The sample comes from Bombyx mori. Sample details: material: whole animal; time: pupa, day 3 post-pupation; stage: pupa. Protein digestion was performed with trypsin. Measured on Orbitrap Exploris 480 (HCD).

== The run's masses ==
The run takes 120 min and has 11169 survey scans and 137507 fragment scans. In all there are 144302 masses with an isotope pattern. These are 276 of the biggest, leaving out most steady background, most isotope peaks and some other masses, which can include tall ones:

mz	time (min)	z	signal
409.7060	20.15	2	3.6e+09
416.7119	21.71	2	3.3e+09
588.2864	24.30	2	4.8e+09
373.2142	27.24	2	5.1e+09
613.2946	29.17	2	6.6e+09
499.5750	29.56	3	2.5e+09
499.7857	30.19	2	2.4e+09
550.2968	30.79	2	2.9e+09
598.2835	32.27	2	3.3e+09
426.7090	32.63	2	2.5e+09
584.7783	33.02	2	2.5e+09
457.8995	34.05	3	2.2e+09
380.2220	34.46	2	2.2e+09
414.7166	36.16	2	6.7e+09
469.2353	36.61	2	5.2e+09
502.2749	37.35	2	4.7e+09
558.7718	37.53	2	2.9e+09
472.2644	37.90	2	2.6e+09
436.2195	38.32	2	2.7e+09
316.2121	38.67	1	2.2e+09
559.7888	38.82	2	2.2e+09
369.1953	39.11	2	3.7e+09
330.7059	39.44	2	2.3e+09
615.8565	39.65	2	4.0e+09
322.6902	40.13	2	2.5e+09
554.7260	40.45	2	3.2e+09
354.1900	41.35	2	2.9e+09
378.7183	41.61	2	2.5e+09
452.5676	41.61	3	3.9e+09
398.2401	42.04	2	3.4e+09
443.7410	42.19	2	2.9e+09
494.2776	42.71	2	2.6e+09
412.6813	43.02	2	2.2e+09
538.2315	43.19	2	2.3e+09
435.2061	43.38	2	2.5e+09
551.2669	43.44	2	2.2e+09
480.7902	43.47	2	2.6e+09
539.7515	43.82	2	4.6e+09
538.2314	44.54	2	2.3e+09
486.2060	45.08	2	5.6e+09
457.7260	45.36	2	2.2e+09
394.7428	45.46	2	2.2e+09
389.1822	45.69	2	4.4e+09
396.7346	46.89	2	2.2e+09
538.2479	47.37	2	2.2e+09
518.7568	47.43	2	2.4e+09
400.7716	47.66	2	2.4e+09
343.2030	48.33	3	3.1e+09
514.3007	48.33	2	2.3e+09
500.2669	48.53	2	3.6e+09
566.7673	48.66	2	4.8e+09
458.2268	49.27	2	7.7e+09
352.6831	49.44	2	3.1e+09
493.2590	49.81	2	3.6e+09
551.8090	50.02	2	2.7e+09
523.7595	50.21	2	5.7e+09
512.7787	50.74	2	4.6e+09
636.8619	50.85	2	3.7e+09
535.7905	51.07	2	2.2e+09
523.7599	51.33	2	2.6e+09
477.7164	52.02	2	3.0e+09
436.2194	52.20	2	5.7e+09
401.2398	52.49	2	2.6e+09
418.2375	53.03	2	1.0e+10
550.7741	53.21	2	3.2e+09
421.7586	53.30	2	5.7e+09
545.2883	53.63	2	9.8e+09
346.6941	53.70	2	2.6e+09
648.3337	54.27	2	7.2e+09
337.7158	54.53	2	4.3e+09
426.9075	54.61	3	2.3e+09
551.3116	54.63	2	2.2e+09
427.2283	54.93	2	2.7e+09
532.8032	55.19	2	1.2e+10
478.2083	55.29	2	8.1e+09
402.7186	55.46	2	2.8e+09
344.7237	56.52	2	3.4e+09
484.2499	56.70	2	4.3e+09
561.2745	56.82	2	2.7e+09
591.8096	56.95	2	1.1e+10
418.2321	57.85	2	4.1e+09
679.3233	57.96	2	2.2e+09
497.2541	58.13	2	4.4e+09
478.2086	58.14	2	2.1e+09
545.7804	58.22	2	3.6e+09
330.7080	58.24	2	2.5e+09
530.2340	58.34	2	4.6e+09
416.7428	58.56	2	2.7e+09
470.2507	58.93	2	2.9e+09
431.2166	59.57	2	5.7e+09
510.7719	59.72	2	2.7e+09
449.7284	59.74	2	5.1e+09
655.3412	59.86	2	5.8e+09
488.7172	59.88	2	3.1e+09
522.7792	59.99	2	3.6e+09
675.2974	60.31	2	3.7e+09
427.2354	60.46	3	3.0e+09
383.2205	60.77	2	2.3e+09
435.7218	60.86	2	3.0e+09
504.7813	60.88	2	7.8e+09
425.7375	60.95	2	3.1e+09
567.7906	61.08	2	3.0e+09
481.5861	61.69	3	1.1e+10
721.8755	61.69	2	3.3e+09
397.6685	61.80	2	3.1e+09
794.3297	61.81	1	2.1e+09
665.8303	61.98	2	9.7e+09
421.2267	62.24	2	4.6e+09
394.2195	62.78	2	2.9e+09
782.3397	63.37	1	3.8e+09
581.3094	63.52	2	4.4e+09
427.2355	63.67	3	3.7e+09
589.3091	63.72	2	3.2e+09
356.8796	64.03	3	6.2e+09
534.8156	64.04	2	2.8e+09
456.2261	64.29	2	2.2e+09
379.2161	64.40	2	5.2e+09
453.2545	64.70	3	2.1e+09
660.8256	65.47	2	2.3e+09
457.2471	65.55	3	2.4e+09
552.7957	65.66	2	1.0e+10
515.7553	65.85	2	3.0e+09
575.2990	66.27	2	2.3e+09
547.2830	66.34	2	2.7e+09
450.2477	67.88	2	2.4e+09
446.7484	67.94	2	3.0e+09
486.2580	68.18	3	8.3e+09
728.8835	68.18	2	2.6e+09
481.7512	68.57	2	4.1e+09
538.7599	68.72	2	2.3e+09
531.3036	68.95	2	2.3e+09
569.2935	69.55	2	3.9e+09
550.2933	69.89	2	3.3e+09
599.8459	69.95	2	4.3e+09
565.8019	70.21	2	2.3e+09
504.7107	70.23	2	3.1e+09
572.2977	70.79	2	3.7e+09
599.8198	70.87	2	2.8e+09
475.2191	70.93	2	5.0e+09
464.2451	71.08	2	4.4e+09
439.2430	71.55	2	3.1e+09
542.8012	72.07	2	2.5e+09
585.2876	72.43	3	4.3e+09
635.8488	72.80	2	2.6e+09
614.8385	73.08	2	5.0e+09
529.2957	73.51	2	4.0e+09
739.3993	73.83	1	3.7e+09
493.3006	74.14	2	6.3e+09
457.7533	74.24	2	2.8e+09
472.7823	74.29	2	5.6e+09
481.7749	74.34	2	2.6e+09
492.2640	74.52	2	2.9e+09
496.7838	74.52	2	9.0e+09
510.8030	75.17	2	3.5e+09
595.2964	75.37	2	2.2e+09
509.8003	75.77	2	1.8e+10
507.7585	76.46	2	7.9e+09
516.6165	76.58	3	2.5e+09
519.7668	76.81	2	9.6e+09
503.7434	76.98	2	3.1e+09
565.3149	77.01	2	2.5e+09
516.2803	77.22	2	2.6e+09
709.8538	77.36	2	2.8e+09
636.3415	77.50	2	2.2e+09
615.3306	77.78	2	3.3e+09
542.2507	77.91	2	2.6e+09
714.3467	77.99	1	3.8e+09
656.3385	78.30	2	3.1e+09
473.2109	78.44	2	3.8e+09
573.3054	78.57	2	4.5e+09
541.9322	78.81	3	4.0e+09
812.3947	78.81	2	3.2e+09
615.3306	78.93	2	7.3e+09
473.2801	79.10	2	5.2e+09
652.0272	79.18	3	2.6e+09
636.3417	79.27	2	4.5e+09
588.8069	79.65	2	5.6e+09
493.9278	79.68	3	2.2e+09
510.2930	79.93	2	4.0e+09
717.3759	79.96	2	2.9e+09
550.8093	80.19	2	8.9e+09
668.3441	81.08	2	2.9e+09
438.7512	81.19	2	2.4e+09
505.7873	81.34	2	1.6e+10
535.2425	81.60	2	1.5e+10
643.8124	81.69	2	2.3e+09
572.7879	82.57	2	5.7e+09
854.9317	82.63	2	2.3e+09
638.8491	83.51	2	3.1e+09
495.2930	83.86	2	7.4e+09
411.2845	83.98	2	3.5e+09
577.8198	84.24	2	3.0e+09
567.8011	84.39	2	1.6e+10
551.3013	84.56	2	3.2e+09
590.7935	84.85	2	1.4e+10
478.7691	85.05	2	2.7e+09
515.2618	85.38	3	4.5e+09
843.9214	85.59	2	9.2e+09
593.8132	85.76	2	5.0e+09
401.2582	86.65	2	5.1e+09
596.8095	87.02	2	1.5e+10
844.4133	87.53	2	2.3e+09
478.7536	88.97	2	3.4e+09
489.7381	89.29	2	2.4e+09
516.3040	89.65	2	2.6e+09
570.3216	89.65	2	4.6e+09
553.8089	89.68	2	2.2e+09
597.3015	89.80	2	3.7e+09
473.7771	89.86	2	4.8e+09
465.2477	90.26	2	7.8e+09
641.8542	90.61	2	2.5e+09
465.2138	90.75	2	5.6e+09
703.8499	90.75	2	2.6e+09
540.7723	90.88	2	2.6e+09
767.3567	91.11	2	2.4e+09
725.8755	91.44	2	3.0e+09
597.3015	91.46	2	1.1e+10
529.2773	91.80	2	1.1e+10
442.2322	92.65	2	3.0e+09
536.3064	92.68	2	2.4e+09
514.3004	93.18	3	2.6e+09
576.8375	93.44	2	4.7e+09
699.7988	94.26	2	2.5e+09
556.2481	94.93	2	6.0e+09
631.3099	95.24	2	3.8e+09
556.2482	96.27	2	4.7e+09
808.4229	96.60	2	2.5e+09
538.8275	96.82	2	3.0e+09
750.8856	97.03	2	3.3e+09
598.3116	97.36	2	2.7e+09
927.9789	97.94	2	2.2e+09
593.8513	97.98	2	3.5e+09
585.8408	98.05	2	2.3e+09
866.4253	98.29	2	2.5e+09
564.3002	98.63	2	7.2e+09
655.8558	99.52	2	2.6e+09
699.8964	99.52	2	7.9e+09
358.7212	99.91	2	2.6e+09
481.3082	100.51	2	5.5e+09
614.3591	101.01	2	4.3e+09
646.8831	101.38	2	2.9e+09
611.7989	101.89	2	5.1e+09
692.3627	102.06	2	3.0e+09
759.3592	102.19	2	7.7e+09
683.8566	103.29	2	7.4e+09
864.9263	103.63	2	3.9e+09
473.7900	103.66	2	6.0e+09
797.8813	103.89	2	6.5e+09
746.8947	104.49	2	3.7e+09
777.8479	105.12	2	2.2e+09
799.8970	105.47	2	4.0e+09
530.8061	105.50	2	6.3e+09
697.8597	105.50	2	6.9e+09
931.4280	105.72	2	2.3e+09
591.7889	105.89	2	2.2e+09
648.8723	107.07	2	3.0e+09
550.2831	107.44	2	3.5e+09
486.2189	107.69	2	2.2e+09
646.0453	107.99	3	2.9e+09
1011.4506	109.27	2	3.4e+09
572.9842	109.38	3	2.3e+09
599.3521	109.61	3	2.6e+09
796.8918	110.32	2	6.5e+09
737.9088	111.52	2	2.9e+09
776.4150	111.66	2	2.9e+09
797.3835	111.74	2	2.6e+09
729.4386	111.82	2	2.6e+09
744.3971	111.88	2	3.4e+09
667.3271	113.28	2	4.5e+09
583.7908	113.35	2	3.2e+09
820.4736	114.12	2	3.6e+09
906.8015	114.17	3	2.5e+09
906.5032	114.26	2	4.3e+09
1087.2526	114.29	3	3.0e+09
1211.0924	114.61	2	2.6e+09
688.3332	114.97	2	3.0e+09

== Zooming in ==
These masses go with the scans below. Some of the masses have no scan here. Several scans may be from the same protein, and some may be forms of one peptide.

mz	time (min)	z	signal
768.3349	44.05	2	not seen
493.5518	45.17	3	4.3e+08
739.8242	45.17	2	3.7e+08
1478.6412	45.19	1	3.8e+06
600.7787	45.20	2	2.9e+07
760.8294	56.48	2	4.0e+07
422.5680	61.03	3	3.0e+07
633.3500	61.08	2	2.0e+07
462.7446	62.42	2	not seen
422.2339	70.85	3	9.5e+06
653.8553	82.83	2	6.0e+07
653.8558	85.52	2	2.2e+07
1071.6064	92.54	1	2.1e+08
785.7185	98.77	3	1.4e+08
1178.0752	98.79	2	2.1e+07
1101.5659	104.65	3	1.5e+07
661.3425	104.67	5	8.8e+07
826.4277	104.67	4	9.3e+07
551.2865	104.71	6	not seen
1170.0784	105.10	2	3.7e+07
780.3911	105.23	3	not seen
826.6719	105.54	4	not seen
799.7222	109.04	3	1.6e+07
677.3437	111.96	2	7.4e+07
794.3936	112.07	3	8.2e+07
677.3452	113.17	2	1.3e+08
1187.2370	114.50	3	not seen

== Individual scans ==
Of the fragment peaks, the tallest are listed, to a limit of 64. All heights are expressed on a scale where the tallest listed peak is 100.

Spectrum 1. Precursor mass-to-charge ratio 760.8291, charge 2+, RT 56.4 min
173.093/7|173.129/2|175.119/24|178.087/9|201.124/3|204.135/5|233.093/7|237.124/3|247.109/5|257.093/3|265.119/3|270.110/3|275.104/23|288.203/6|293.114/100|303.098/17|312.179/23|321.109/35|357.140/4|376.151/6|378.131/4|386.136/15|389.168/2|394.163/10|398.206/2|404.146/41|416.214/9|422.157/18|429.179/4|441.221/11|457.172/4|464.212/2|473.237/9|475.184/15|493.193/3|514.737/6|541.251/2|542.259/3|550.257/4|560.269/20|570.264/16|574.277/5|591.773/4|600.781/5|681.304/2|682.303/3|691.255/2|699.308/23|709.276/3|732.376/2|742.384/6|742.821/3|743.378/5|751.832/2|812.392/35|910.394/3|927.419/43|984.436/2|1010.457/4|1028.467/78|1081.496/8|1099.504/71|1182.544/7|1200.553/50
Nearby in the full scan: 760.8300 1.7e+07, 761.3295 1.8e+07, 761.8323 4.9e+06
Potential peptides:
* [+42.0106]-DYTATDLEEEHR [moderate, 75%]
Source protein: Phenoloxidase subunit 2 (Q27452), if the peptide is right
Peak labels: y1 175.119 | y2 312.179 | y3 441.221 | y4 570.264 | y5 699.308 | y6 812.392 | y7 927.419 | y7++ 464.212 | y8 1028.467 | y8++ 514.737 | y9 1099.504 | y9++ 550.257 | y10 1200.553 | y10++ 600.781 | b2 321.109 | b3 422.157 | b4 493.193 | b6 709.276 | y7-NH3 910.394 | y8-H2O 1010.457 | y9-H2O 1081.496 | y9-H2O++ 541.251 | y10-H2O 1182.544 | y10-H2O++ 591.773 | b2-H2O 303.098 | b3-H2O 404.146 | b4-H2O 475.184 | b6-H2O 691.255 | a2 293.114 | a3 394.163 | p-H2O++ 751.832 | internal-TA 173.093 | internal-YT-CO 237.124 | internal-YT-H2O 247.109 | internal-YT 265.119 | internal-TATD 389.168

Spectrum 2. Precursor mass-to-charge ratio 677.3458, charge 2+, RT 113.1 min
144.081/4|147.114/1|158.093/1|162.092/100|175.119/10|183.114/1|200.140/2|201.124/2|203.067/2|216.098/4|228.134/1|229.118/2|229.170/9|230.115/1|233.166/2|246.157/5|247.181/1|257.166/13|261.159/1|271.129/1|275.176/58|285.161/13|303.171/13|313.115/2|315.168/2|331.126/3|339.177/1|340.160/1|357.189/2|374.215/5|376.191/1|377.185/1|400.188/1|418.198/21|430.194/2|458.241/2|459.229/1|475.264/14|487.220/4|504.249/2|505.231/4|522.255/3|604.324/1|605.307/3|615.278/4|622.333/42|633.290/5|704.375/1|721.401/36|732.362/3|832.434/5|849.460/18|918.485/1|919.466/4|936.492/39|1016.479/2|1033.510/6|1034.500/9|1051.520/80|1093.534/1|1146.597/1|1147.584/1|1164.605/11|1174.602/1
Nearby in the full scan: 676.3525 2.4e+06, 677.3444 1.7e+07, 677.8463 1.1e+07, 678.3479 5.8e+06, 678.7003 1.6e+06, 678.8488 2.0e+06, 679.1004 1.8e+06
Potential peptides:
* [+42.0106]-FLDSQVFTQAR [strong, 85%]
Source protein: Phenoloxidase subunit 2 (Q27452)
Peak labels: y1 175.119 | y2 246.157 | y3 374.215 | y4 475.264 | y5 622.333 | y6 721.401 | y7 849.460 | y8 936.492 | y9 1051.520 | y10 1164.605 | b2 303.171 | b3 418.198 | b4 505.231 | b5 633.290 | b6 732.362 | y1-NH3 158.093 | y3-NH3 357.189 | y4-NH3 458.241 | y5-H2O 604.324 | y5-NH3 605.307 | y6-NH3 704.375 | y7-NH3 832.434 | y8-H2O 918.485 | y8-NH3 919.466 | y9-H2O 1033.510 | y9-NH3 1034.500 | y10-H2O 1146.597 | y10-NH3 1147.584 | b2-H2O 285.161 | b3-H2O 400.188 | b4-H2O 487.220 | b5-H2O 615.278 | a1 162.092 | a2 275.176 | internal-QV-CO 200.140 | internal-LD-CO 201.124 | internal-DS 203.067 | internal-SQ 216.098 | internal-QV 228.134 | internal-LD 229.118 | internal-TQ 230.115 | internal-DSQ-H2O 313.115 | internal-SQV 315.168 | internal-DSQ 331.126 | internal-FTQ 377.185 | internal-DSQV 430.194

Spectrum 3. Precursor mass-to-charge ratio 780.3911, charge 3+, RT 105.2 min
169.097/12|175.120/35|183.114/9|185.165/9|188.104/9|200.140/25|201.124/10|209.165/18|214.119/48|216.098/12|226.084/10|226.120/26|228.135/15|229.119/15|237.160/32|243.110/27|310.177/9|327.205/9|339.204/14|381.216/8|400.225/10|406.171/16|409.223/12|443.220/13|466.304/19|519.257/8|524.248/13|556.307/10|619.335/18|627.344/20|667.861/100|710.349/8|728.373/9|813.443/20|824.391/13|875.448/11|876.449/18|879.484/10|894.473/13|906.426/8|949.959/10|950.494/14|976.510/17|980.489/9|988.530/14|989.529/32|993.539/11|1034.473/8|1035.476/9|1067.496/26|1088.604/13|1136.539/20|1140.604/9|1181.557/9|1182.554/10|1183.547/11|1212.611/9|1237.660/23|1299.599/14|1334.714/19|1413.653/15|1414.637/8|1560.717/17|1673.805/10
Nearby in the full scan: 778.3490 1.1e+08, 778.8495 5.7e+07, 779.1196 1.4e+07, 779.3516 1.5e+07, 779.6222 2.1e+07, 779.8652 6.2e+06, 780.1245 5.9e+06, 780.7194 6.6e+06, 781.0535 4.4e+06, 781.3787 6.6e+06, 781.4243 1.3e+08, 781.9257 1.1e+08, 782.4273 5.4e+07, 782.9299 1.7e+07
Potential peptides:
* VNLNPQLFNYC[+57.0215]YSVALMHR [strong, 90%]
Source protein: Phenoloxidase subunit 2 (Q27452)
Peak labels: y1 175.120 | y3 443.220 | y4 556.307 | y5 627.344 | y7 813.443 | y8 976.510 | y9 1136.539 | y10 1299.599 | y11 1413.653 | y12 1560.717 | y13 1673.805 | y15++ 949.959 | b2 214.119 | b3 327.205 | b3-NH3 310.177 | internal-PQL 339.204

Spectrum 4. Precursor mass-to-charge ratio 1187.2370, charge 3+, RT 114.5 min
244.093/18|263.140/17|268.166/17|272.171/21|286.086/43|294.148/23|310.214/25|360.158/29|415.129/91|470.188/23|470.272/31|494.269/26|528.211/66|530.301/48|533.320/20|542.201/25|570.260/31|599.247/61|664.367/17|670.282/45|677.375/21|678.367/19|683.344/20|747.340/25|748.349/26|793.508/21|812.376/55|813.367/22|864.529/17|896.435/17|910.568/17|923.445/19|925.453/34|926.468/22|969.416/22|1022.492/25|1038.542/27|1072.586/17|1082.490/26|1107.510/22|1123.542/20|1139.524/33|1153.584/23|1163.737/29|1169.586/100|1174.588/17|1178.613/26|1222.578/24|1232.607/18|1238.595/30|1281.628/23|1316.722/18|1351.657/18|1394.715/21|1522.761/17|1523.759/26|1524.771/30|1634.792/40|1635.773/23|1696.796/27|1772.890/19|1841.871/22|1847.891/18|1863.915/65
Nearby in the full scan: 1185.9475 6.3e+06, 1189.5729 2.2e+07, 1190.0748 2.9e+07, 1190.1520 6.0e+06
Potential peptides:
* HQEM[+15.9949]ANELLGVLMDVPENELQDLLSTC[+57.0215]AFAR [strong, 90%]
Source protein: Phenoloxidase subunit 2 (Q27452)
Peak labels: y7 812.376 | y8 925.453 | y9 1038.542 | y10 1153.584 | y11 1281.628 | y12 1394.715 | y13 1523.759 | y16 1863.915 | b4 542.201 | b8 969.416 | b9 1082.490 | b10 1139.524 | b10++ 570.260 | b11 1238.595 | b12 1351.657 | b15 1696.796 | y16-H2O++ 923.445 | b11-CH4SO 1174.588 | internal-LMD 360.158 | internal-PENE 470.188 | y13 13C 1524.771

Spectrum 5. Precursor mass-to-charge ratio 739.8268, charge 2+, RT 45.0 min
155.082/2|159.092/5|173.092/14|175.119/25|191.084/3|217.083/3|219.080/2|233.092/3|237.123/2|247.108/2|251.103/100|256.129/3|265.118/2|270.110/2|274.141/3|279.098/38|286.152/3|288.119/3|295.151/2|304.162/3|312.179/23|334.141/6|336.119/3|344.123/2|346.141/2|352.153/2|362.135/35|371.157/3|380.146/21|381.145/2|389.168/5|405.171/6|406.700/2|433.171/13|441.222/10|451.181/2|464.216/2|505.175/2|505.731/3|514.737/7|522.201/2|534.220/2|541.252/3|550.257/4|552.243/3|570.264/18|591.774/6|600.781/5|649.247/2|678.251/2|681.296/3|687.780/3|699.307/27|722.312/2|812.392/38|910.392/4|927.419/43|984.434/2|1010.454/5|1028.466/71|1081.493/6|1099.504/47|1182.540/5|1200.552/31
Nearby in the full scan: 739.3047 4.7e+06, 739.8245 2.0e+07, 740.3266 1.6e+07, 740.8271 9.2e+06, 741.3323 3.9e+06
Potential peptides:
* DYTATDLEEEHR [very strong, 99%]
Source protein: Phenoloxidase subunit 2 (Q27452)
Peak labels: y1 175.119 | y2 312.179 | y3 441.222 | y4 570.264 | y5 699.307 | y6 812.392 | y6++ 406.700 | y7 927.419 | y7++ 464.216 | y8 1028.466 | y8++ 514.737 | y9 1099.504 | y9++ 550.257 | y10 1200.552 | y10++ 600.781 | b2 279.098 | b3 380.146 | b4 451.181 | y2-NH3 295.151 | y5-H2O 681.296 | y7-NH3 910.392 | y8-H2O 1010.454 | y8-H2O++ 505.731 | y9-H2O 1081.493 | y9-H2O++ 541.252 | y10-H2O 1182.540 | y10-H2O++ 591.774 | b3-H2O 362.135 | b4-H2O 433.171 | b5-H2O 534.220 | b6-H2O 649.247 | a2 251.103 | a3 352.153 | internal-TA-H2O 155.082 | internal-TA 173.092 | internal-TD 217.083 | internal-YT-CO 237.123 | internal-YT-H2O 247.108 | internal-TAT-H2O 256.129 | internal-YT 265.118 | internal-ATD-H2O 270.110 | internal-TAT 274.141 | internal-ATD 288.119 | internal-TATD 389.168

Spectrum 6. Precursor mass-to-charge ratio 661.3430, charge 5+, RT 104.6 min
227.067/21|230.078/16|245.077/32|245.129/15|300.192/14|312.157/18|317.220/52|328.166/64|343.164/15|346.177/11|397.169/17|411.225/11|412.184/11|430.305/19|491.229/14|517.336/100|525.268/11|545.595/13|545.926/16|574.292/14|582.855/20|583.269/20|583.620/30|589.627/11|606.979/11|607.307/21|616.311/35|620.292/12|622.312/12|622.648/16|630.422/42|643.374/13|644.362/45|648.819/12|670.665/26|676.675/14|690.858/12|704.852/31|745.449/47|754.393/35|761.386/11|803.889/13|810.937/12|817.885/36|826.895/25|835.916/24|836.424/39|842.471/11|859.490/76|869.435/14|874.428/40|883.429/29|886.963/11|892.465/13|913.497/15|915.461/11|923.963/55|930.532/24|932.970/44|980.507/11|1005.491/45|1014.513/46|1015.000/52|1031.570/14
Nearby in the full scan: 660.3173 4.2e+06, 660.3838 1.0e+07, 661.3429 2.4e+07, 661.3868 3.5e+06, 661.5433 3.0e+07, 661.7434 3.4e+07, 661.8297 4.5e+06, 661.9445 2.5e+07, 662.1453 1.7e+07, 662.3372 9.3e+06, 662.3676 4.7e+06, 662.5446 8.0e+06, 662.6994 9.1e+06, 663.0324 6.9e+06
Potential peptides:
* EDIGINLHHYHWHLVYPFTANDLSIVAK [very strong, 99%]
Source protein: Phenoloxidase subunit 2 (Q27452)
Peak labels: y3 317.220 | y4 430.305 | y5 517.336 | y6 630.422 | y7 745.449 | y8 859.490 | y9 930.532 | y10 1031.570 | b2 245.077 | b8 892.465 | b13++ 826.895 | b14++ 883.429 | b15++ 932.970 | b15+++ 622.312 | b16++ 1014.513 | b16+++ 676.675 | y3-NH3 300.192 | y8-NH3 842.471 | y9-NH3 913.497 | b2-H2O 227.067 | b4-H2O 397.169 | b13-H2O++ 817.885 | b15-H2O++ 923.963 | b16-H2O++ 1005.491 | internal-ND 230.078 | internal-PF 245.129 | internal-PFT-H2O 328.166 | internal-NDL 343.164 | internal-PFT 346.177 | internal-HWHL 574.292 | b15+++ 13C 622.648

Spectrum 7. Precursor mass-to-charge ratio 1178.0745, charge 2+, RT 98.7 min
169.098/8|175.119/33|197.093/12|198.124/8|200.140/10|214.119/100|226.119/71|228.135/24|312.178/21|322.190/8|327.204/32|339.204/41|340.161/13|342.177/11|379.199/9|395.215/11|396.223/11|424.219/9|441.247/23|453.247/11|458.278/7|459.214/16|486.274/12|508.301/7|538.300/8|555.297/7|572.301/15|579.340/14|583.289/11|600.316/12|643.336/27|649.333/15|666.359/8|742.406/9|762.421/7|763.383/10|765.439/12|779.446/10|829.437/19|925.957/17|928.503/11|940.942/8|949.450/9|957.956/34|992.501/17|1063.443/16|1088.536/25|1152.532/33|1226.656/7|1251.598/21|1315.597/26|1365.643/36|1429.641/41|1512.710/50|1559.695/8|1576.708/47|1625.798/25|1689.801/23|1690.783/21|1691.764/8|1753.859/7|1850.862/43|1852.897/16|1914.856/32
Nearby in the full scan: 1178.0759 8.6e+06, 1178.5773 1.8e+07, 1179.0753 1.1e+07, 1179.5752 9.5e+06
Compared with scan 3, the neutral mass is about 15.98 Da heavier. The peaks in common include scan 3's b2, b3 and y1. Moved by the same mass: scan 3's y3 to 459.214, y4 to 572.301, y5 to 643.336, y7 to 829.437, y8 to 992.501.
Potential peptides:
* VNLNPQLFNYC[+57.0215]YSVALM[+15.9949]HR [very strong, 99%]
Source protein: Phenoloxidase subunit 2 (Q27452)
Peak labels: y1 175.119 | y2 312.178 | y3 459.214 | y4 572.301 | y5 643.336 | y6 742.406 | y7 829.437 | y8 992.501 | y9 1152.532 | y10 1315.597 | y11 1429.641 | y12 1576.708 | y13 1689.801 | y15++ 957.956 | b2 214.119 | b3 327.204 | b4 441.247 | b5 538.300 | b6 666.359 | b7 779.446 | y3-CH4SO 395.215 | y4-CH4SO 508.301 | y5-CH4SO 579.340 | y7-CH4SO 765.439 | y8-CH4SO 928.503 | y9-CH4SO 1088.536 | y10-CH4SO 1251.598 | y11-CH4SO 1365.643 | y12-CH4SO 1512.710 | y12-NH3 1559.695 | y13-CH4SO 1625.798 | y14-CH4SO 1753.859 | y15-CH4SO++ 925.957 | y15-NH3++ 949.450 | b2-NH3 197.093 | b4-NH3 424.219 | b6-NH3 649.333 | b7-NH3 762.421 | internal-PQ-CO 198.124 | internal-NL-CO 200.140 | internal-PQ 226.119 | internal-NL 228.135 | internal-PQL 339.204 | internal-NPQ 340.161 | internal-NLN 342.177 | internal-LNPQ 453.247 | internal-PQLF 486.274 | internal-PQLFN 600.316 | internal-PQLFNY 763.383

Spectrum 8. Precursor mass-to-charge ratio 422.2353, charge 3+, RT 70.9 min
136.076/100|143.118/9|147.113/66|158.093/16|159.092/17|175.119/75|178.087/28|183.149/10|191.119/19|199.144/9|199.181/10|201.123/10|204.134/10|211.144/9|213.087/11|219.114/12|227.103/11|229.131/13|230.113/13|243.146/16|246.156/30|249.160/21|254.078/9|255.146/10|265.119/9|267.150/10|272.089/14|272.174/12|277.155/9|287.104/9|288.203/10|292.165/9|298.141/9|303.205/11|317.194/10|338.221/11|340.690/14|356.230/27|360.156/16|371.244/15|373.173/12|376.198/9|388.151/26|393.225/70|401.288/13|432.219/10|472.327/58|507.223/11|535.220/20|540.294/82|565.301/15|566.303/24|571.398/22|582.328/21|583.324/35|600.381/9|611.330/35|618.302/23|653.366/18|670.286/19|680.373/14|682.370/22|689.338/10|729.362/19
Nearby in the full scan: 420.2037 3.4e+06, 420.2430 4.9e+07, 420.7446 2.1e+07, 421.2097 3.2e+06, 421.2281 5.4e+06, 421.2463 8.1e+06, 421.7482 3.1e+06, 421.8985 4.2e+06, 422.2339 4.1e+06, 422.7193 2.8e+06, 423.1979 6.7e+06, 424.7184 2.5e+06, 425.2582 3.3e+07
Potential peptides:
* ETAAVIPPDVPR [strong, 90%]
Source protein: Phenoloxidase subunit 2 (Q27452)
Peak labels: y1 175.119 | y2 272.174 | y3 371.244 | y5 583.324 | y5++ 292.165 | y6 680.373 | y6++ 340.690 | b4 373.173 | b7 682.370 | y1-NH3 158.093 | y2-NH3 255.146 | b2-H2O 213.087
Likely co-fragmented peptide: NKLPEAAFFAR [z=3] - b2 243.146 | y2 246.156 | b3 356.230 | y3 393.225 | y4 540.294 | b5 582.328 | y5 611.330 | b6 653.366

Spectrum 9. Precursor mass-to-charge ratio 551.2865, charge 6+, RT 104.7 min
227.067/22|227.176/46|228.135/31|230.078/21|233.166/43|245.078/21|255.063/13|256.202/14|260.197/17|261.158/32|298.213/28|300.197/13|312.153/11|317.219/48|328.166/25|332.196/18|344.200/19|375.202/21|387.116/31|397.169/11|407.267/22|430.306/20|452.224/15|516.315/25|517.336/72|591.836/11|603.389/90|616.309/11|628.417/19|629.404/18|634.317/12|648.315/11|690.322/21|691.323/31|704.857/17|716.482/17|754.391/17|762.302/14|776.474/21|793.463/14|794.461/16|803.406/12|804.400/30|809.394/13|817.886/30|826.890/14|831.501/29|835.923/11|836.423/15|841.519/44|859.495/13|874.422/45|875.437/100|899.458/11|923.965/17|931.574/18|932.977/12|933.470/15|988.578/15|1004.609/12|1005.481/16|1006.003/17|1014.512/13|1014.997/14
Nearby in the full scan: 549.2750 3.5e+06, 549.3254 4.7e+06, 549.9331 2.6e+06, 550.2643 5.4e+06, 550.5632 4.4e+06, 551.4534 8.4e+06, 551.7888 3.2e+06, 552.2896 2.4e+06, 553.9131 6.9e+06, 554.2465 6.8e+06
The same neutral mass as scan 6, in a different charge state and at about the same time. Shared peaks include that scan's b2, b13++, b15++, b16++, y3, y4, y5 and y8.
Potential peptides:
* EDIGINLHHYHWHLVYPFTANDLSIVAK [strong, 90%]
Source protein: Phenoloxidase subunit 2 (Q27452)
Peak labels: y3 317.219 | y4 430.306 | y5 517.336 | y8 859.495 | y20+++ 804.400 | b2 245.078 | b13++ 826.890 | b15++ 932.977 | b16++ 1014.512 | y3-NH3 300.197 | b2-H2O 227.067 | b4-H2O 397.169 | b8-NH3 875.437 | b13-H2O++ 817.886 | b14-H2O++ 874.422 | b15-H2O++ 923.965 | b16-H2O++ 1005.481 | b16-NH3++ 1006.003

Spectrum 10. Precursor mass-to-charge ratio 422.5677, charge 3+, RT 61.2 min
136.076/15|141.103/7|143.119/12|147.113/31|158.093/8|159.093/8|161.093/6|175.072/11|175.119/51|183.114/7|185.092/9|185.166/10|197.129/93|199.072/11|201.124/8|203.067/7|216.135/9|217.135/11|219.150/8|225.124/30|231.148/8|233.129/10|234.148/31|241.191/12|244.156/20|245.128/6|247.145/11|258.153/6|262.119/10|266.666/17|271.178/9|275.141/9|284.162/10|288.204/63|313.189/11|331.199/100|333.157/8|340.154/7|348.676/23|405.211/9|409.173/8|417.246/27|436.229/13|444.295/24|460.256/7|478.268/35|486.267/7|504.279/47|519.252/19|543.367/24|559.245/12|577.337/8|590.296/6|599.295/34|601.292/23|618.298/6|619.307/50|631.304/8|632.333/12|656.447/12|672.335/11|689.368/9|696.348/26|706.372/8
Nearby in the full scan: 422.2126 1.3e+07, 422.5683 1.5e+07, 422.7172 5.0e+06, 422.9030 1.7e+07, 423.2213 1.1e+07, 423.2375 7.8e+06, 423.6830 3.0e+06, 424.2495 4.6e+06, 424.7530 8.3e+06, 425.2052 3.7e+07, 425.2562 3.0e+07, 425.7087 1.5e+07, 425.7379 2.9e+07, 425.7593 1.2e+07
Potential peptides:
* VKNFAEVFPSK [very strong, 99%]
Source protein: Phenoloxidase subunit 2 (Q27452)
Peak labels: y1 147.113 | y2 234.148 | y3 331.199 | y4 478.268 | y5 577.337 | y6 706.372 | b6 689.368 | y2-H2O 216.135 | y3-H2O 313.189 | y4-H2O 460.256 | b6-NH3 672.335 | internal-NFA 333.157

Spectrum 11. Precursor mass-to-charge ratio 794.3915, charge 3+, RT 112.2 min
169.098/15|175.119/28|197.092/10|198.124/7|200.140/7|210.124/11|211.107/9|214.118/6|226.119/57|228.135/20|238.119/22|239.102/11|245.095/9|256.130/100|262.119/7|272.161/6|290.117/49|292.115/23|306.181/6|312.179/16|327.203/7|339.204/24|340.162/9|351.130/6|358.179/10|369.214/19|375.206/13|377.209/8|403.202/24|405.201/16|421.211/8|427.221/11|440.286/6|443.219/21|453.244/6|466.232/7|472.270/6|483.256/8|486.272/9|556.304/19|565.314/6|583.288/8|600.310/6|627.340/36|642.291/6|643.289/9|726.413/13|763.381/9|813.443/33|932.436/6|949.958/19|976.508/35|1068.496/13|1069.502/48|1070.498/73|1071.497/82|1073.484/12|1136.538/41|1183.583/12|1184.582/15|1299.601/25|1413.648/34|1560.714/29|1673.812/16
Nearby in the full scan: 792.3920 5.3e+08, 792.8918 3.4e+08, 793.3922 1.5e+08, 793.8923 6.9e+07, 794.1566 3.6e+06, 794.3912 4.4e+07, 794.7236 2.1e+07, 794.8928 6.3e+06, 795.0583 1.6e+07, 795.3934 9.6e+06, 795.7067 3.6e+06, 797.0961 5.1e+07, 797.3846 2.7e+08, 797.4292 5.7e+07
Against scan 3, this peptide measures about 42.00 Da heavier. The peaks in common include scan 3's y7, y8, y9, y10, y11, y12, y13 and y15++. Moved by the same mass: that scan's b3 to 369.214.
Potential peptides:
* [+42.0106]-VNLNPQLFNYC[+57.0215]YSVALMHR [moderate, 65%]
Source protein: Phenoloxidase subunit 2 (Q27452), if the peptide is right
Peak labels: y1 175.119 | y2 312.179 | y3 443.219 | y4 556.304 | y5 627.340 | y6 726.413 | y7 813.443 | y8 976.508 | y9 1136.538 | y10 1299.601 | y11 1413.648 | y12 1560.714 | y13 1673.812 | y15++ 949.958 | b2 256.130 | b3 369.214 | b4 483.256 | b2-H2O 238.119 | b2-NH3 239.102 | b4-NH3 466.232 | a2 228.135 | internal-PQ-CO 198.124 | internal-PQ 226.119 | internal-FN 262.119 | internal-PQL 339.204 | internal-NPQ 340.162 | internal-LFN 375.206 | internal-YSVA 421.211 | internal-LNPQ 453.244 | internal-PQLF 486.272 | internal-PQLFNY 763.381

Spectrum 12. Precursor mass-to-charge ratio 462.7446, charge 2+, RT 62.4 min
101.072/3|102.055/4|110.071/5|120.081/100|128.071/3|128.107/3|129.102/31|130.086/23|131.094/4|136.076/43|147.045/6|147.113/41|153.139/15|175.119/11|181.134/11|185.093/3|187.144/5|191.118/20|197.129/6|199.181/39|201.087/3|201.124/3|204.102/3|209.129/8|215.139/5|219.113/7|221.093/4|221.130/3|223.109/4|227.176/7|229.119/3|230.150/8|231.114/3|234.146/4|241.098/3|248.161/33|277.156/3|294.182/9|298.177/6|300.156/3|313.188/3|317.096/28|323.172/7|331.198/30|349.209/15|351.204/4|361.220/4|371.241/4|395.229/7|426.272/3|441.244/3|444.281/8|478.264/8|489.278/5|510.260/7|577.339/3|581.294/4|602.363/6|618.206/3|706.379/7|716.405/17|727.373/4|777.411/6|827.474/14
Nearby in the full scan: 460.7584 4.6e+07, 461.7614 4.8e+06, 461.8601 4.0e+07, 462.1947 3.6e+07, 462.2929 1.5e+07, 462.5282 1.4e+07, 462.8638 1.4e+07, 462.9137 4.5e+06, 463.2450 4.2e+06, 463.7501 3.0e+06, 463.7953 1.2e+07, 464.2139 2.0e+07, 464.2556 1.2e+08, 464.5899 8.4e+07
Relative to scan 10, this peptide measures about 341.21 Da lighter. The peaks in common include that scan's y1, y2, y3, y4, y5 and y6.
Potential peptides:
* FAEVFPSK [very strong, 99%]
Source protein: Phenoloxidase subunit 2 (Q27452)
Peak labels: y1 147.113 | y2 234.146 | y3 331.198 | y4 478.264 | y5 577.339 | y6 706.379 | y7 777.411 | b2 219.113 | y1-H2O 129.102 | y1-NH3 130.086 | y3-H2O 313.188 | a2 191.118 | internal-AEV 300.156 | imm. E 102.055 | imm. F 120.081

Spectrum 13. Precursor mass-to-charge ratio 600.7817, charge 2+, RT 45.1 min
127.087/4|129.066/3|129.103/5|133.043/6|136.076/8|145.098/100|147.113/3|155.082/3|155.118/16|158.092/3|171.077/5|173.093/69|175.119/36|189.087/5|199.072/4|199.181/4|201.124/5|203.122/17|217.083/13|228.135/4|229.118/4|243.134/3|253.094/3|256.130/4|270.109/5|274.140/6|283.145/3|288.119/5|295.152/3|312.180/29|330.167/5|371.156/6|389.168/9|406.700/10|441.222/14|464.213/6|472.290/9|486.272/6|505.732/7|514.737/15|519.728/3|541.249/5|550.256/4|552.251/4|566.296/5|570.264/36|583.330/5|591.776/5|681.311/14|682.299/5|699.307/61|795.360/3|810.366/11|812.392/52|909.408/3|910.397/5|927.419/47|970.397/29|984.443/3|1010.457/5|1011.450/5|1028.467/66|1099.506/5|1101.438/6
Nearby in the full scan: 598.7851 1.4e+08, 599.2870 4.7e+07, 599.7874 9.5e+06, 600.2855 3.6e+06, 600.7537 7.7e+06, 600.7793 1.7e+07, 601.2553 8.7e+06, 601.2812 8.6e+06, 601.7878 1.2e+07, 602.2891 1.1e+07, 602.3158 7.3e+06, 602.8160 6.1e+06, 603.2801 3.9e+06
Relative to scan 5, the neutral mass is about 278.09 Da lighter. The two peak together, so the shorter may have broken off the longer in the ion source. The peaks in common include that scan's y6, y6++, y7, y7++, y8, y8++, y9 and y9++. Moved by the same mass: that scan's b4 to 173.093 (b2 here).
Potential peptides:
* TATDLEEEHR [very strong, 99%]
Source protein: Phenoloxidase subunit 2 (Q27452)
Peak labels: y1 175.119 | y2 312.180 | y3 441.222 | y4 570.264 | y5 699.307 | y6 812.392 | y6++ 406.700 | y7 927.419 | y7++ 464.213 | y8 1028.467 | y8++ 514.737 | y9 1099.506 | y9++ 550.256 | b2 173.093 | b3 274.140 | b4 389.168 | y1-NH3 158.092 | y2-NH3 295.152 | y4-H2O 552.251 | y6-NH3 795.360 | y7-H2O 909.408 | y7-NH3 910.397 | y8-H2O 1010.457 | y8-NH3 1011.450 | y8-H2O++ 505.732 | y9-H2O++ 541.249 | b2-H2O 155.082 | b3-H2O 256.130 | b4-H2O 371.156 | a2 145.098 | p-H2O++ 591.776 | internal-TD-CO 189.087 | internal-TD-H2O 199.072 | internal-DL-CO 201.124 | internal-TD 217.083 | internal-DL 229.118 | internal-LE 243.134 | internal-ATD-H2O 270.109 | internal-ATD 288.119 | internal-TDL 330.167

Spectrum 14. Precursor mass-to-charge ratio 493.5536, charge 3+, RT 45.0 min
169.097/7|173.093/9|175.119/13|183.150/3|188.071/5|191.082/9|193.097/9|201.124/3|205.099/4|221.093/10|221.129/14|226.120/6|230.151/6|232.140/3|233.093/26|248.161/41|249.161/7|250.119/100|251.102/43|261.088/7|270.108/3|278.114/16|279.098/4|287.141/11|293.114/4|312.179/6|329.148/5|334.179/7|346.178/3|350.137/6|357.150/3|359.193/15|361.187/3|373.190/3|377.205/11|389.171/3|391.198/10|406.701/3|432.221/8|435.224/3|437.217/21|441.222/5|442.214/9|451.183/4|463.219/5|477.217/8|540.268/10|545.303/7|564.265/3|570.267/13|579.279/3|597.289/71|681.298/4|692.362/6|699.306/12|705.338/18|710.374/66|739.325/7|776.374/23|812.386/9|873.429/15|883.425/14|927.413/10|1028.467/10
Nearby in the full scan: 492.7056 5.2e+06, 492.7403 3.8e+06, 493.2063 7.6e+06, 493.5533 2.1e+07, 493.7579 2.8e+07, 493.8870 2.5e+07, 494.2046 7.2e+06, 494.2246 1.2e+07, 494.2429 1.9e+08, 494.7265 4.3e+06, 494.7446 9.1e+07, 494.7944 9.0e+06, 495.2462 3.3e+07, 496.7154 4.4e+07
The same neutral mass as scan 5, at another charge and at about the same time. The peaks in common include that scan's y2, y3, y4, y5, y6, y6++, y7 and y8.
Potential peptides:
* DYTATDLEEEHR [very strong, 99%]
Source protein: Phenoloxidase subunit 2 (Q27452)
Peak labels: y1 175.119 | y2 312.179 | y3 441.222 | y4 570.267 | y5 699.306 | y6 812.386 | y6++ 406.701 | y7 927.413 | y8 1028.467 | b2 279.098 | b4 451.183 | y5-H2O 681.298 | b2-H2O 261.088 | a2 251.102
Likely co-fragmented peptide: NYLGYETK [z=2] - y2 248.161 | b2 278.114 | y3 377.205 | b3 391.198 | y4 540.268 | y5 597.289 | y6 710.374

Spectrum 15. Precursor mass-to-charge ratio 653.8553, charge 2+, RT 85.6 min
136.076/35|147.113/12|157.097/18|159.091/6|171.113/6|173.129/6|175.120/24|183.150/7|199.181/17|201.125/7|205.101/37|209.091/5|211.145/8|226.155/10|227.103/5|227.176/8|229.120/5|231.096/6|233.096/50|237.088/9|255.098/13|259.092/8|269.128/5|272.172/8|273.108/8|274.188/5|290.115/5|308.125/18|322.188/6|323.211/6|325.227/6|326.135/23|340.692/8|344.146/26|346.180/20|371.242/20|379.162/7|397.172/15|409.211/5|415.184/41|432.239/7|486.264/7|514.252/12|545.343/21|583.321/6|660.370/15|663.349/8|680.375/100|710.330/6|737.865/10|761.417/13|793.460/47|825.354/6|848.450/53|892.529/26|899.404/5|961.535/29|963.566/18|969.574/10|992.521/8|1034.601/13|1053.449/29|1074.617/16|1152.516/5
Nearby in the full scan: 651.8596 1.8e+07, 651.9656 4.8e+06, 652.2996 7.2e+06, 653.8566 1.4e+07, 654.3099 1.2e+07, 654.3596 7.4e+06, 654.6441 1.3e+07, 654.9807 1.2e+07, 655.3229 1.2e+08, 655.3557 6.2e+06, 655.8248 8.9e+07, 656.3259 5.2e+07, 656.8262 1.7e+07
Compared with scan 8, the neutral mass is about 42.01 Da heavier. Recurring here: that scan's y1, y2, y3, y5, y6 and y6++. Shifted by that mass: scan 8's b4 to 415.184.
Potential peptides:
* [+42.0106]-ETAAVIPPDVPR [strong, 85%]
Source protein: Phenoloxidase subunit 2 (Q27452)
Peak labels: y1 175.120 | y2 272.172 | y3 371.242 | y4 486.264 | y5 583.321 | y6 680.375 | y6++ 340.692 | y7 793.460 | y8 892.529 | y9 963.566 | y10 1034.601 | b2 273.108 | b3 344.146 | b4 415.184 | b5 514.252 | y6-NH3 663.349 | b2-H2O 255.098 | b3-H2O 326.135 | b4-H2O 397.172 | internal-AV 171.113 | internal-IP-CO 183.150 | internal-IP 211.145 | internal-PPDV 409.211

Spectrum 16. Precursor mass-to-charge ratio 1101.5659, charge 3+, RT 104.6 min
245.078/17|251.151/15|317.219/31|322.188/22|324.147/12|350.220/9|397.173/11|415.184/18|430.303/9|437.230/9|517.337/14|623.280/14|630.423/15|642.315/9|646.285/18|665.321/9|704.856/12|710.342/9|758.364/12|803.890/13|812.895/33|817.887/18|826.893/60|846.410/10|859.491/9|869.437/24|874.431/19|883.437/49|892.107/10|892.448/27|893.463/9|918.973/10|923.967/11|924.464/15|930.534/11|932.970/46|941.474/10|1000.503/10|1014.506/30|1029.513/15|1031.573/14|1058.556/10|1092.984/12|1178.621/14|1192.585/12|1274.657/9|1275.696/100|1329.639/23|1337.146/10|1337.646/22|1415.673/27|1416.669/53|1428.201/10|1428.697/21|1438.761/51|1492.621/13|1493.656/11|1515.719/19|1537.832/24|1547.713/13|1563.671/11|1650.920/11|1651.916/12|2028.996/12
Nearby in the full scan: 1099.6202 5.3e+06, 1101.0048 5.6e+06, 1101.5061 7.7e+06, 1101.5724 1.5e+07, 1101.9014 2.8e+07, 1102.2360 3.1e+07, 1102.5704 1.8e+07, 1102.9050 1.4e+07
The same neutral mass as scan 9, in a different charge state and at about the same time. The peaks in common include scan 9's b2, b13++, b15++, b16++, y3, y4, y5 and y8.
Potential peptides:
* EDIGINLHHYHWHLVYPFTANDLSIVAK [very strong, 98%]
Source protein: Phenoloxidase subunit 2 (Q27452)
Peak labels: y3 317.219 | y4 430.303 | y5 517.337 | y6 630.423 | y8 859.491 | y9 930.534 | y10 1031.573 | y12 1275.696 | y13 1438.761 | y14 1537.832 | y15 1650.920 | y21++ 1274.657 | y27+++ 1058.556 | b2 245.078 | b4 415.184 | b6 642.315 | b8 892.448 | b9 1029.513 | b10 1192.585 | b11 1329.639 | b11++ 665.321 | b12 1515.719 | b12++ 758.364 | b13++ 826.893 | b14++ 883.437 | b15++ 932.970 | b16++ 1014.506 | b22++ 1337.146 | b4-H2O 397.173 | b13-H2O++ 817.887 | b15-H2O++ 923.967 | b15-NH3++ 924.464 | b24-H2O++ 1428.201 | b24-NH3++ 1428.697 | internal-LH 251.151 | internal-HW 324.147 | internal-HLV 350.220 | internal-WHL 437.230 | internal-PFTAND 646.285 | b22++ 13C 1337.646 | y15 13C 1651.916

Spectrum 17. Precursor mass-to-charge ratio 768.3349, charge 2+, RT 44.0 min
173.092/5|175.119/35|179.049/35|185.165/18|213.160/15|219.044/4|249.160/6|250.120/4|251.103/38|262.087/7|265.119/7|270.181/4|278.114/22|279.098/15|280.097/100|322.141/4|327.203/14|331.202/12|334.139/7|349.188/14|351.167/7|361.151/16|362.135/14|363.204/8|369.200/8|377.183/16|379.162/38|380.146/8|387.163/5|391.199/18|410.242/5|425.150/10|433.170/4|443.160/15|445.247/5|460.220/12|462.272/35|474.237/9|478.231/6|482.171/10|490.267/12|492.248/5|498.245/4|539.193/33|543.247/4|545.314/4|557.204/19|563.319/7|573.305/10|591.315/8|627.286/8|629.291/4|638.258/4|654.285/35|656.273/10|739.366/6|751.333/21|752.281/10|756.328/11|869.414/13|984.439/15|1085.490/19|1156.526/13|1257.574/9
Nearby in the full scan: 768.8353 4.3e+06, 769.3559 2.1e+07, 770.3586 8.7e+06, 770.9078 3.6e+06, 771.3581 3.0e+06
Against scan 5, the neutral mass is about 57.02 Da heavier. The peaks in common include scan 5's b2, b3 and y1. Moved by the same mass: that scan's y2 to 369.200, y3 to 498.245, y4 to 627.286, y5 to 756.328, y6 to 869.414.
Potential peptides:
* DYTATDLEEEH[+57.0215]R [moderate, 75%]
Source protein: Phenoloxidase subunit 2 (Q27452), if the peptide is right
Peak labels: y1 175.119 | y2 369.200 | y3 498.245 | y4 627.286 | y5 756.328 | y6 869.414 | y7 984.439 | y8 1085.490 | y8++ 543.247 | y9 1156.526 | y10 1257.574 | y10++ 629.291 | b2 279.098 | b3 380.146 | b3-H2O 362.135 | b4-H2O 433.170 | a2 251.103

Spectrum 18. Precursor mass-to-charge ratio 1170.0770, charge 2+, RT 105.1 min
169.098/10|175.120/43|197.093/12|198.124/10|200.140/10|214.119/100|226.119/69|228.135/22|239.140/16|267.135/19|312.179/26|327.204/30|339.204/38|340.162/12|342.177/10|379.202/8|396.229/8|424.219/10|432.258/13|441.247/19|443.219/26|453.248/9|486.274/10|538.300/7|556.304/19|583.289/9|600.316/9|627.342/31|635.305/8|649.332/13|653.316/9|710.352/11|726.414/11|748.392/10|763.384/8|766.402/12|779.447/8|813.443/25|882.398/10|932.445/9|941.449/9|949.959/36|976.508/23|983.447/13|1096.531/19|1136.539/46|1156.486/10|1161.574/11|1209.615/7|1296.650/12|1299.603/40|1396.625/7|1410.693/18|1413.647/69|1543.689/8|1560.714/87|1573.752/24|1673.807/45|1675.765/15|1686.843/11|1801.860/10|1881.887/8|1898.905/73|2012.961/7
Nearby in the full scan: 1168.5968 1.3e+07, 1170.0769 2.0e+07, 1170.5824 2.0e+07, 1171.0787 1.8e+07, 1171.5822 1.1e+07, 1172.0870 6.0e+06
Same neutral mass as scan 3, in a different charge state and at about the same time. The peaks in common include that scan's y7, y8, y9, y10, y11, y12, y13 and y15++.
Potential peptides:
* VNLNPQLFNYC[+57.0215]YSVALMHR [very strong, 99%]
Source protein: Phenoloxidase subunit 2 (Q27452)
Peak labels: y1 175.120 | y2 312.179 | y3 443.219 | y4 556.304 | y5 627.342 | y6 726.414 | y7 813.443 | y8 976.508 | y9 1136.539 | y10 1299.603 | y11 1413.647 | y12 1560.714 | y13 1673.807 | y14 1801.860 | y15 1898.905 | y15++ 949.959 | y16 2012.961 | b2 214.119 | b3 327.204 | b4 441.247 | b5 538.300 | b7 779.447 | y11-NH3 1396.625 | y12-NH3 1543.689 | y15-NH3 1881.887 | y15-NH3++ 941.449 | b2-NH3 197.093 | b4-NH3 424.219 | b6-NH3 649.332 | p-NH3++ 1161.574 | internal-PQ-CO 198.124 | internal-NL-CO 200.140 | internal-PQ 226.119 | internal-NL 228.135 | internal-PQL 339.204 | internal-NPQ 340.162 | internal-NLN 342.177 | internal-LNPQ 453.248 | internal-PQLF 486.274 | internal-PQLFN 600.316 | internal-PQLFNY 763.384

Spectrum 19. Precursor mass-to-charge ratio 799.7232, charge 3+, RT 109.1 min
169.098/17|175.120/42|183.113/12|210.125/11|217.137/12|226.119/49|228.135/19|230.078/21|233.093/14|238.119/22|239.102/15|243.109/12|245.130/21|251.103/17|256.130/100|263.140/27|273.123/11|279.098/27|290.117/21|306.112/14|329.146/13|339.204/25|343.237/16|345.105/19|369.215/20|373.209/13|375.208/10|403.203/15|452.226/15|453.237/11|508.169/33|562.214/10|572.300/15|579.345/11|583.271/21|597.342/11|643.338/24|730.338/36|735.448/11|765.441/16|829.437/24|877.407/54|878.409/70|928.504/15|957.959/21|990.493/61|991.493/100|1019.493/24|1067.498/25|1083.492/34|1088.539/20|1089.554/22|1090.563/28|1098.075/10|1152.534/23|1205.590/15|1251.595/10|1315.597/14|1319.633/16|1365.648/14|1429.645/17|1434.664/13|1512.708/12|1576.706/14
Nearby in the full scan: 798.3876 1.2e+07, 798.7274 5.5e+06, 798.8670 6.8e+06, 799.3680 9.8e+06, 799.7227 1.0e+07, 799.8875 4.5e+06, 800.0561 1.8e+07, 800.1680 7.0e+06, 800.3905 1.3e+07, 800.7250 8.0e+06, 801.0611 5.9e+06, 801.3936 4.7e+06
Against scan 7, this peptide measures about 42.01 Da heavier. The peaks in common include that scan's y4, y5, y7, y9, y10, y11, y12 and y15++. Moved by the same mass: that scan's b2 to 256.130, b3 to 369.215.
Potential peptides:
* [+42.0106]-VNLNPQLFNYC[+57.0215]YSVALM[+15.9949]HR [weak, 60%]
Source protein: Phenoloxidase subunit 2 (Q27452), if the peptide is right
Peak labels: y1 175.120 | y4 572.300 | y5 643.338 | y7 829.437 | y9 1152.534 | y10 1315.597 | y11 1429.645 | y12 1576.706 | y15++ 957.959 | b2 256.130 | b3 369.215 | y7-CH4SO 765.441 | y8-CH4SO 928.504 | y9-CH4SO 1088.539 | y10-CH4SO 1251.595 | y11-CH4SO 1365.648 | y12-CH4SO 1512.708 | b2-H2O 238.119 | b2-NH3 239.102 | a2 228.135 | internal-PQL 339.204

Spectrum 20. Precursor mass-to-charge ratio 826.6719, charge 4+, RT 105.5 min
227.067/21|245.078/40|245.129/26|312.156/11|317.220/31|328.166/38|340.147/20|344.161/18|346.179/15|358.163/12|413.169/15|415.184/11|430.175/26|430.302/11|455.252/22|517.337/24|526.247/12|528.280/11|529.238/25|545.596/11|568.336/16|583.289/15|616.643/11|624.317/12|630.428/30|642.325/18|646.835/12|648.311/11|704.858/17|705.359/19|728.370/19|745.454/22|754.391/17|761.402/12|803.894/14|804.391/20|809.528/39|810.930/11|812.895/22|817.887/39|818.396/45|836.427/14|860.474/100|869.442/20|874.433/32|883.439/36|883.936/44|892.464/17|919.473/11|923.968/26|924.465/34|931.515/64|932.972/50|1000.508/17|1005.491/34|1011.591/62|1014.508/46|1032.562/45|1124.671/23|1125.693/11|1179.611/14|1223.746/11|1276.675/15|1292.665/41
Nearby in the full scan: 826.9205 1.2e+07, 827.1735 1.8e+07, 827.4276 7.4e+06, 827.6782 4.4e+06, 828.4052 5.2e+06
Compared with scan 6, the neutral mass is about 0.98 Da heavier. Shared peaks include that scan's b14++, b15++, b16++, y3, y4, y5, y6 and y7. Moved by the same mass: scan 6's y8 to 860.474, y9 to 931.515, y10 to 1032.562.
Potential peptides:
* EDIGINLHHYHWHLVYPFTAN[+0.9840]DLSIVAK [very strong, 99%]
Source protein: Phenoloxidase subunit 2 (Q27452)
Peak labels: y3 317.220 | y4 430.302 | y5 517.337 | y6 630.428 | y7 745.454 | y8 860.474 | y9 931.515 | y10 1032.562 | y11 1179.611 | y12 1276.675 | b2 245.078 | b3 358.163 | b4 415.184 | b6 642.325 | b8 892.464 | b14++ 883.439 | b15++ 932.972 | b16++ 1014.508 | y14-NH3++ 761.402 | b2-H2O 227.067 | b3-H2O 340.147 | b8-H2O 874.433 | b13-H2O++ 817.887 | b13-NH3++ 818.396 | b15-H2O++ 923.968 | b15-NH3++ 924.465 | b16-H2O++ 1005.491 | internal-PF 245.129 | internal-PFT-H2O 328.166 | internal-PFT 346.179 | b14++ 13C 883.936

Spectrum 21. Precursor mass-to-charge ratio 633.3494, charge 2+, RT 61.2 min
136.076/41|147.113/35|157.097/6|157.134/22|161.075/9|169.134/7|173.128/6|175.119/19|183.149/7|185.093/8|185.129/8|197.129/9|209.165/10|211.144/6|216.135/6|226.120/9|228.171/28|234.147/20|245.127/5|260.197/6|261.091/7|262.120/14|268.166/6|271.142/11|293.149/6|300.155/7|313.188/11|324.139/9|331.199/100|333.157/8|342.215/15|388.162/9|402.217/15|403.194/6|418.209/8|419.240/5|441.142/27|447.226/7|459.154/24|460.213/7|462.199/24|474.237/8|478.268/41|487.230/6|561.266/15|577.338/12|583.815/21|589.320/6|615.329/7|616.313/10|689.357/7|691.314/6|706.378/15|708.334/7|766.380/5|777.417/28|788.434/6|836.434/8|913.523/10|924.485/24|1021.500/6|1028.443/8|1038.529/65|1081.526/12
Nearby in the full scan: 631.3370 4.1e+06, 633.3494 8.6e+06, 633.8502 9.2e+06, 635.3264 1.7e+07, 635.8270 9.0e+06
The same neutral mass as scan 10, in a different charge state and at about the same time. Shared peaks include scan 10's b6, y1, y2, y3, y4, y5 and y6.
Potential peptides:
* VKNFAEVFPSK [very strong, 99%]
Source protein: Phenoloxidase subunit 2 (Q27452)
Peak labels: y1 147.113 | y2 234.147 | y3 331.199 | y4 478.268 | y5 577.338 | y6 706.378 | y7 777.417 | y8 924.485 | y9 1038.529 | y10++ 583.815 | b2 228.171 | b3 342.215 | b6 689.357 | b7 788.434 | y2-H2O 216.135 | y3-H2O 313.188 | y9-NH3 1021.500 | b2-NH3 211.144 | internal-PS-CO 157.097 | internal-PS 185.093 | internal-FP 245.127 | internal-NF 262.120 | internal-AEV 300.155 | internal-NFA 333.157 | internal-FAEV 447.226 | internal-NFAE 462.199

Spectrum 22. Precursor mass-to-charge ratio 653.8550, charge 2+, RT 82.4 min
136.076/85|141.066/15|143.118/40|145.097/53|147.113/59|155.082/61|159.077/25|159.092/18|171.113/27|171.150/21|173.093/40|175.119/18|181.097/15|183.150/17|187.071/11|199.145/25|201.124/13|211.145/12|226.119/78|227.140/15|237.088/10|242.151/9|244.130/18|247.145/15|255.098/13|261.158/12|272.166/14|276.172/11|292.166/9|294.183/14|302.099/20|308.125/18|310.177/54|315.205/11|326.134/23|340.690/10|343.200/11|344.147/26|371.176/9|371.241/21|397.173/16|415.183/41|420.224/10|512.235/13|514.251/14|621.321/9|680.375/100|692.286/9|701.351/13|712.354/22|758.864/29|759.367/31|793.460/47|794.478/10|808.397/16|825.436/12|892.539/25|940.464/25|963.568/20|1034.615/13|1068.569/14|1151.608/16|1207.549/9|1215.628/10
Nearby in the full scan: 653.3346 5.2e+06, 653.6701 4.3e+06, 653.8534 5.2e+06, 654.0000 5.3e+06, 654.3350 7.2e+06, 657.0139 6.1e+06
The same precursor as scan 15, but 3 min earlier. The peaks in common include scan 15's b4, b5, y1, y3, y6, y6++, y7 and y9.
Potential peptides:
* [+42.0106]-ETAAVIPPDVPR [strong, 85%]
Source protein: Phenoloxidase subunit 2 (Q27452)
Peak labels: y1 175.119 | y3 371.241 | y6 680.375 | y6++ 340.690 | y7 793.460 | y9 963.568 | b3 344.147 | b4 415.183 | b5 514.251 | b2-H2O 255.098 | b3-H2O 326.134 | b4-H2O 397.173 | internal-TAA-H2O 226.119 | internal-AAV 242.151 | internal-TAA 244.130 | internal-TAAV 343.200

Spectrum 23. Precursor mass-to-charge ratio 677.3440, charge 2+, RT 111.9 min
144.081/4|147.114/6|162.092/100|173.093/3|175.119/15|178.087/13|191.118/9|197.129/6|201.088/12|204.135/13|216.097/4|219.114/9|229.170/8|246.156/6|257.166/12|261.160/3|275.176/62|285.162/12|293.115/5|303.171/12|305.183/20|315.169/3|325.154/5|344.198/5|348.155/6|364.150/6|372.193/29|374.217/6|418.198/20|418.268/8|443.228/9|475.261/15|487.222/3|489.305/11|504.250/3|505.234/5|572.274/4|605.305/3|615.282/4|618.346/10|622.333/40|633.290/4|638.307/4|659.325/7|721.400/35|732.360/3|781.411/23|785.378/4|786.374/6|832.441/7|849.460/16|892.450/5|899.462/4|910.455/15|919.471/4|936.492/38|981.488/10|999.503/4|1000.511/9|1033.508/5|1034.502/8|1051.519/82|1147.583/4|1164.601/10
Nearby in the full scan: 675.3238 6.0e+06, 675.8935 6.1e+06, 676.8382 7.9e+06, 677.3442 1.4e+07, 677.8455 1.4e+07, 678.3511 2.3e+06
Same precursor as scan 2. The peaks in common include scan 2's y3, y4, y5, y6, y7, y8, y9 and y10.
Potential peptides:
* [+42.0106]-FLDSQVFTQAR [strong, 85%]
Source protein: Phenoloxidase subunit 2 (Q27452)
Peak labels: y1 175.119 | y2 246.156 | y3 374.217 | y4 475.261 | y5 622.333 | y6 721.400 | y7 849.460 | y8 936.492 | y9 1051.519 | y10 1164.601 | b2 303.171 | b3 418.198 | b4 505.234 | b5 633.290 | b6 732.360 | y5-NH3 605.305 | y7-NH3 832.441 | y8-NH3 919.471 | y9-H2O 1033.508 | y9-NH3 1034.502 | y10-NH3 1147.583 | b2-H2O 285.162 | b4-H2O 487.222 | b5-H2O 615.282 | a1 162.092 | a2 275.176 | internal-SQ 216.097 | internal-SQV 315.169

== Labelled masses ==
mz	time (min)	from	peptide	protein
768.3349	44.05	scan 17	DYTATDLEEEH[+57.0215]R (uncertain)	Phenoloxidase subunit 2 (Q27452), if the peptide is right
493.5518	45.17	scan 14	DYTATDLEEEHR	Phenoloxidase subunit 2 (Q27452)
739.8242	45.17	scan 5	DYTATDLEEEHR	Phenoloxidase subunit 2 (Q27452)
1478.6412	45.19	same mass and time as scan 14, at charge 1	DYTATDLEEEHR	Phenoloxidase subunit 2 (Q27452)
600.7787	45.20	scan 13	TATDLEEEHR	Phenoloxidase subunit 2 (Q27452)
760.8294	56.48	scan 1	[+42.0106]-DYTATDLEEEHR (uncertain)	Phenoloxidase subunit 2 (Q27452), if the peptide is right
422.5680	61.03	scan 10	VKNFAEVFPSK	Phenoloxidase subunit 2 (Q27452)
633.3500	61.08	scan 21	VKNFAEVFPSK	Phenoloxidase subunit 2 (Q27452)
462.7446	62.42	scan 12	FAEVFPSK	Phenoloxidase subunit 2 (Q27452)
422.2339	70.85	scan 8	ETAAVIPPDVPR	Phenoloxidase subunit 2 (Q27452)
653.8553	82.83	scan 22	[+42.0106]-ETAAVIPPDVPR	Phenoloxidase subunit 2 (Q27452)
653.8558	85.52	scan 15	[+42.0106]-ETAAVIPPDVPR	Phenoloxidase subunit 2 (Q27452)
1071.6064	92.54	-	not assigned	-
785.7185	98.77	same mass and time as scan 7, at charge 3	VNLNPQLFNYC[+57.0215]YSVALM[+15.9949]HR	Phenoloxidase subunit 2 (Q27452)
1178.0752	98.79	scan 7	VNLNPQLFNYC[+57.0215]YSVALM[+15.9949]HR	Phenoloxidase subunit 2 (Q27452)
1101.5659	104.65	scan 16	EDIGINLHHYHWHLVYPFTANDLSIVAK	Phenoloxidase subunit 2 (Q27452)
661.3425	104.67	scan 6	EDIGINLHHYHWHLVYPFTANDLSIVAK	Phenoloxidase subunit 2 (Q27452)
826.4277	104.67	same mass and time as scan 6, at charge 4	EDIGINLHHYHWHLVYPFTANDLSIVAK	Phenoloxidase subunit 2 (Q27452)
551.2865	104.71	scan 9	EDIGINLHHYHWHLVYPFTANDLSIVAK	Phenoloxidase subunit 2 (Q27452)
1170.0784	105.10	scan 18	VNLNPQLFNYC[+57.0215]YSVALMHR	Phenoloxidase subunit 2 (Q27452)
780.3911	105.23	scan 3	VNLNPQLFNYC[+57.0215]YSVALMHR	Phenoloxidase subunit 2 (Q27452)
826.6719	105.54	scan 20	EDIGINLHHYHWHLVYPFTAN[+0.9840]DLSIVAK	Phenoloxidase subunit 2 (Q27452)
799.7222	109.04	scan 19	[+42.0106]-VNLNPQLFNYC[+57.0215]YSVALM[+15.9949]HR (uncertain)	Phenoloxidase subunit 2 (Q27452), if the peptide is right
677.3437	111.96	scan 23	[+42.0106]-FLDSQVFTQAR	Phenoloxidase subunit 2 (Q27452)
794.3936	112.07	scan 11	[+42.0106]-VNLNPQLFNYC[+57.0215]YSVALMHR (uncertain)	Phenoloxidase subunit 2 (Q27452), if the peptide is right
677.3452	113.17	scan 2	[+42.0106]-FLDSQVFTQAR	Phenoloxidase subunit 2 (Q27452)
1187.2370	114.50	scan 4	HQEM[+15.9949]ANELLGVLMDVPENELQDLLSTC[+57.0215]AFAR	Phenoloxidase subunit 2 (Q27452)

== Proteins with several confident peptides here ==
- Scans 2, 3, 4, 5, 6, 7, 8, 9, 10, 12, 13, 14, 15, 16, 18, 20, 21, 22 and 23: 9 peptides of Phenoloxidase subunit 2 (Q27452). These scans cover residues 90-139, 147-180, 188-199 and 205-232 of its 693 residues. Scans 1, 11, 17 and 19 may belong here too.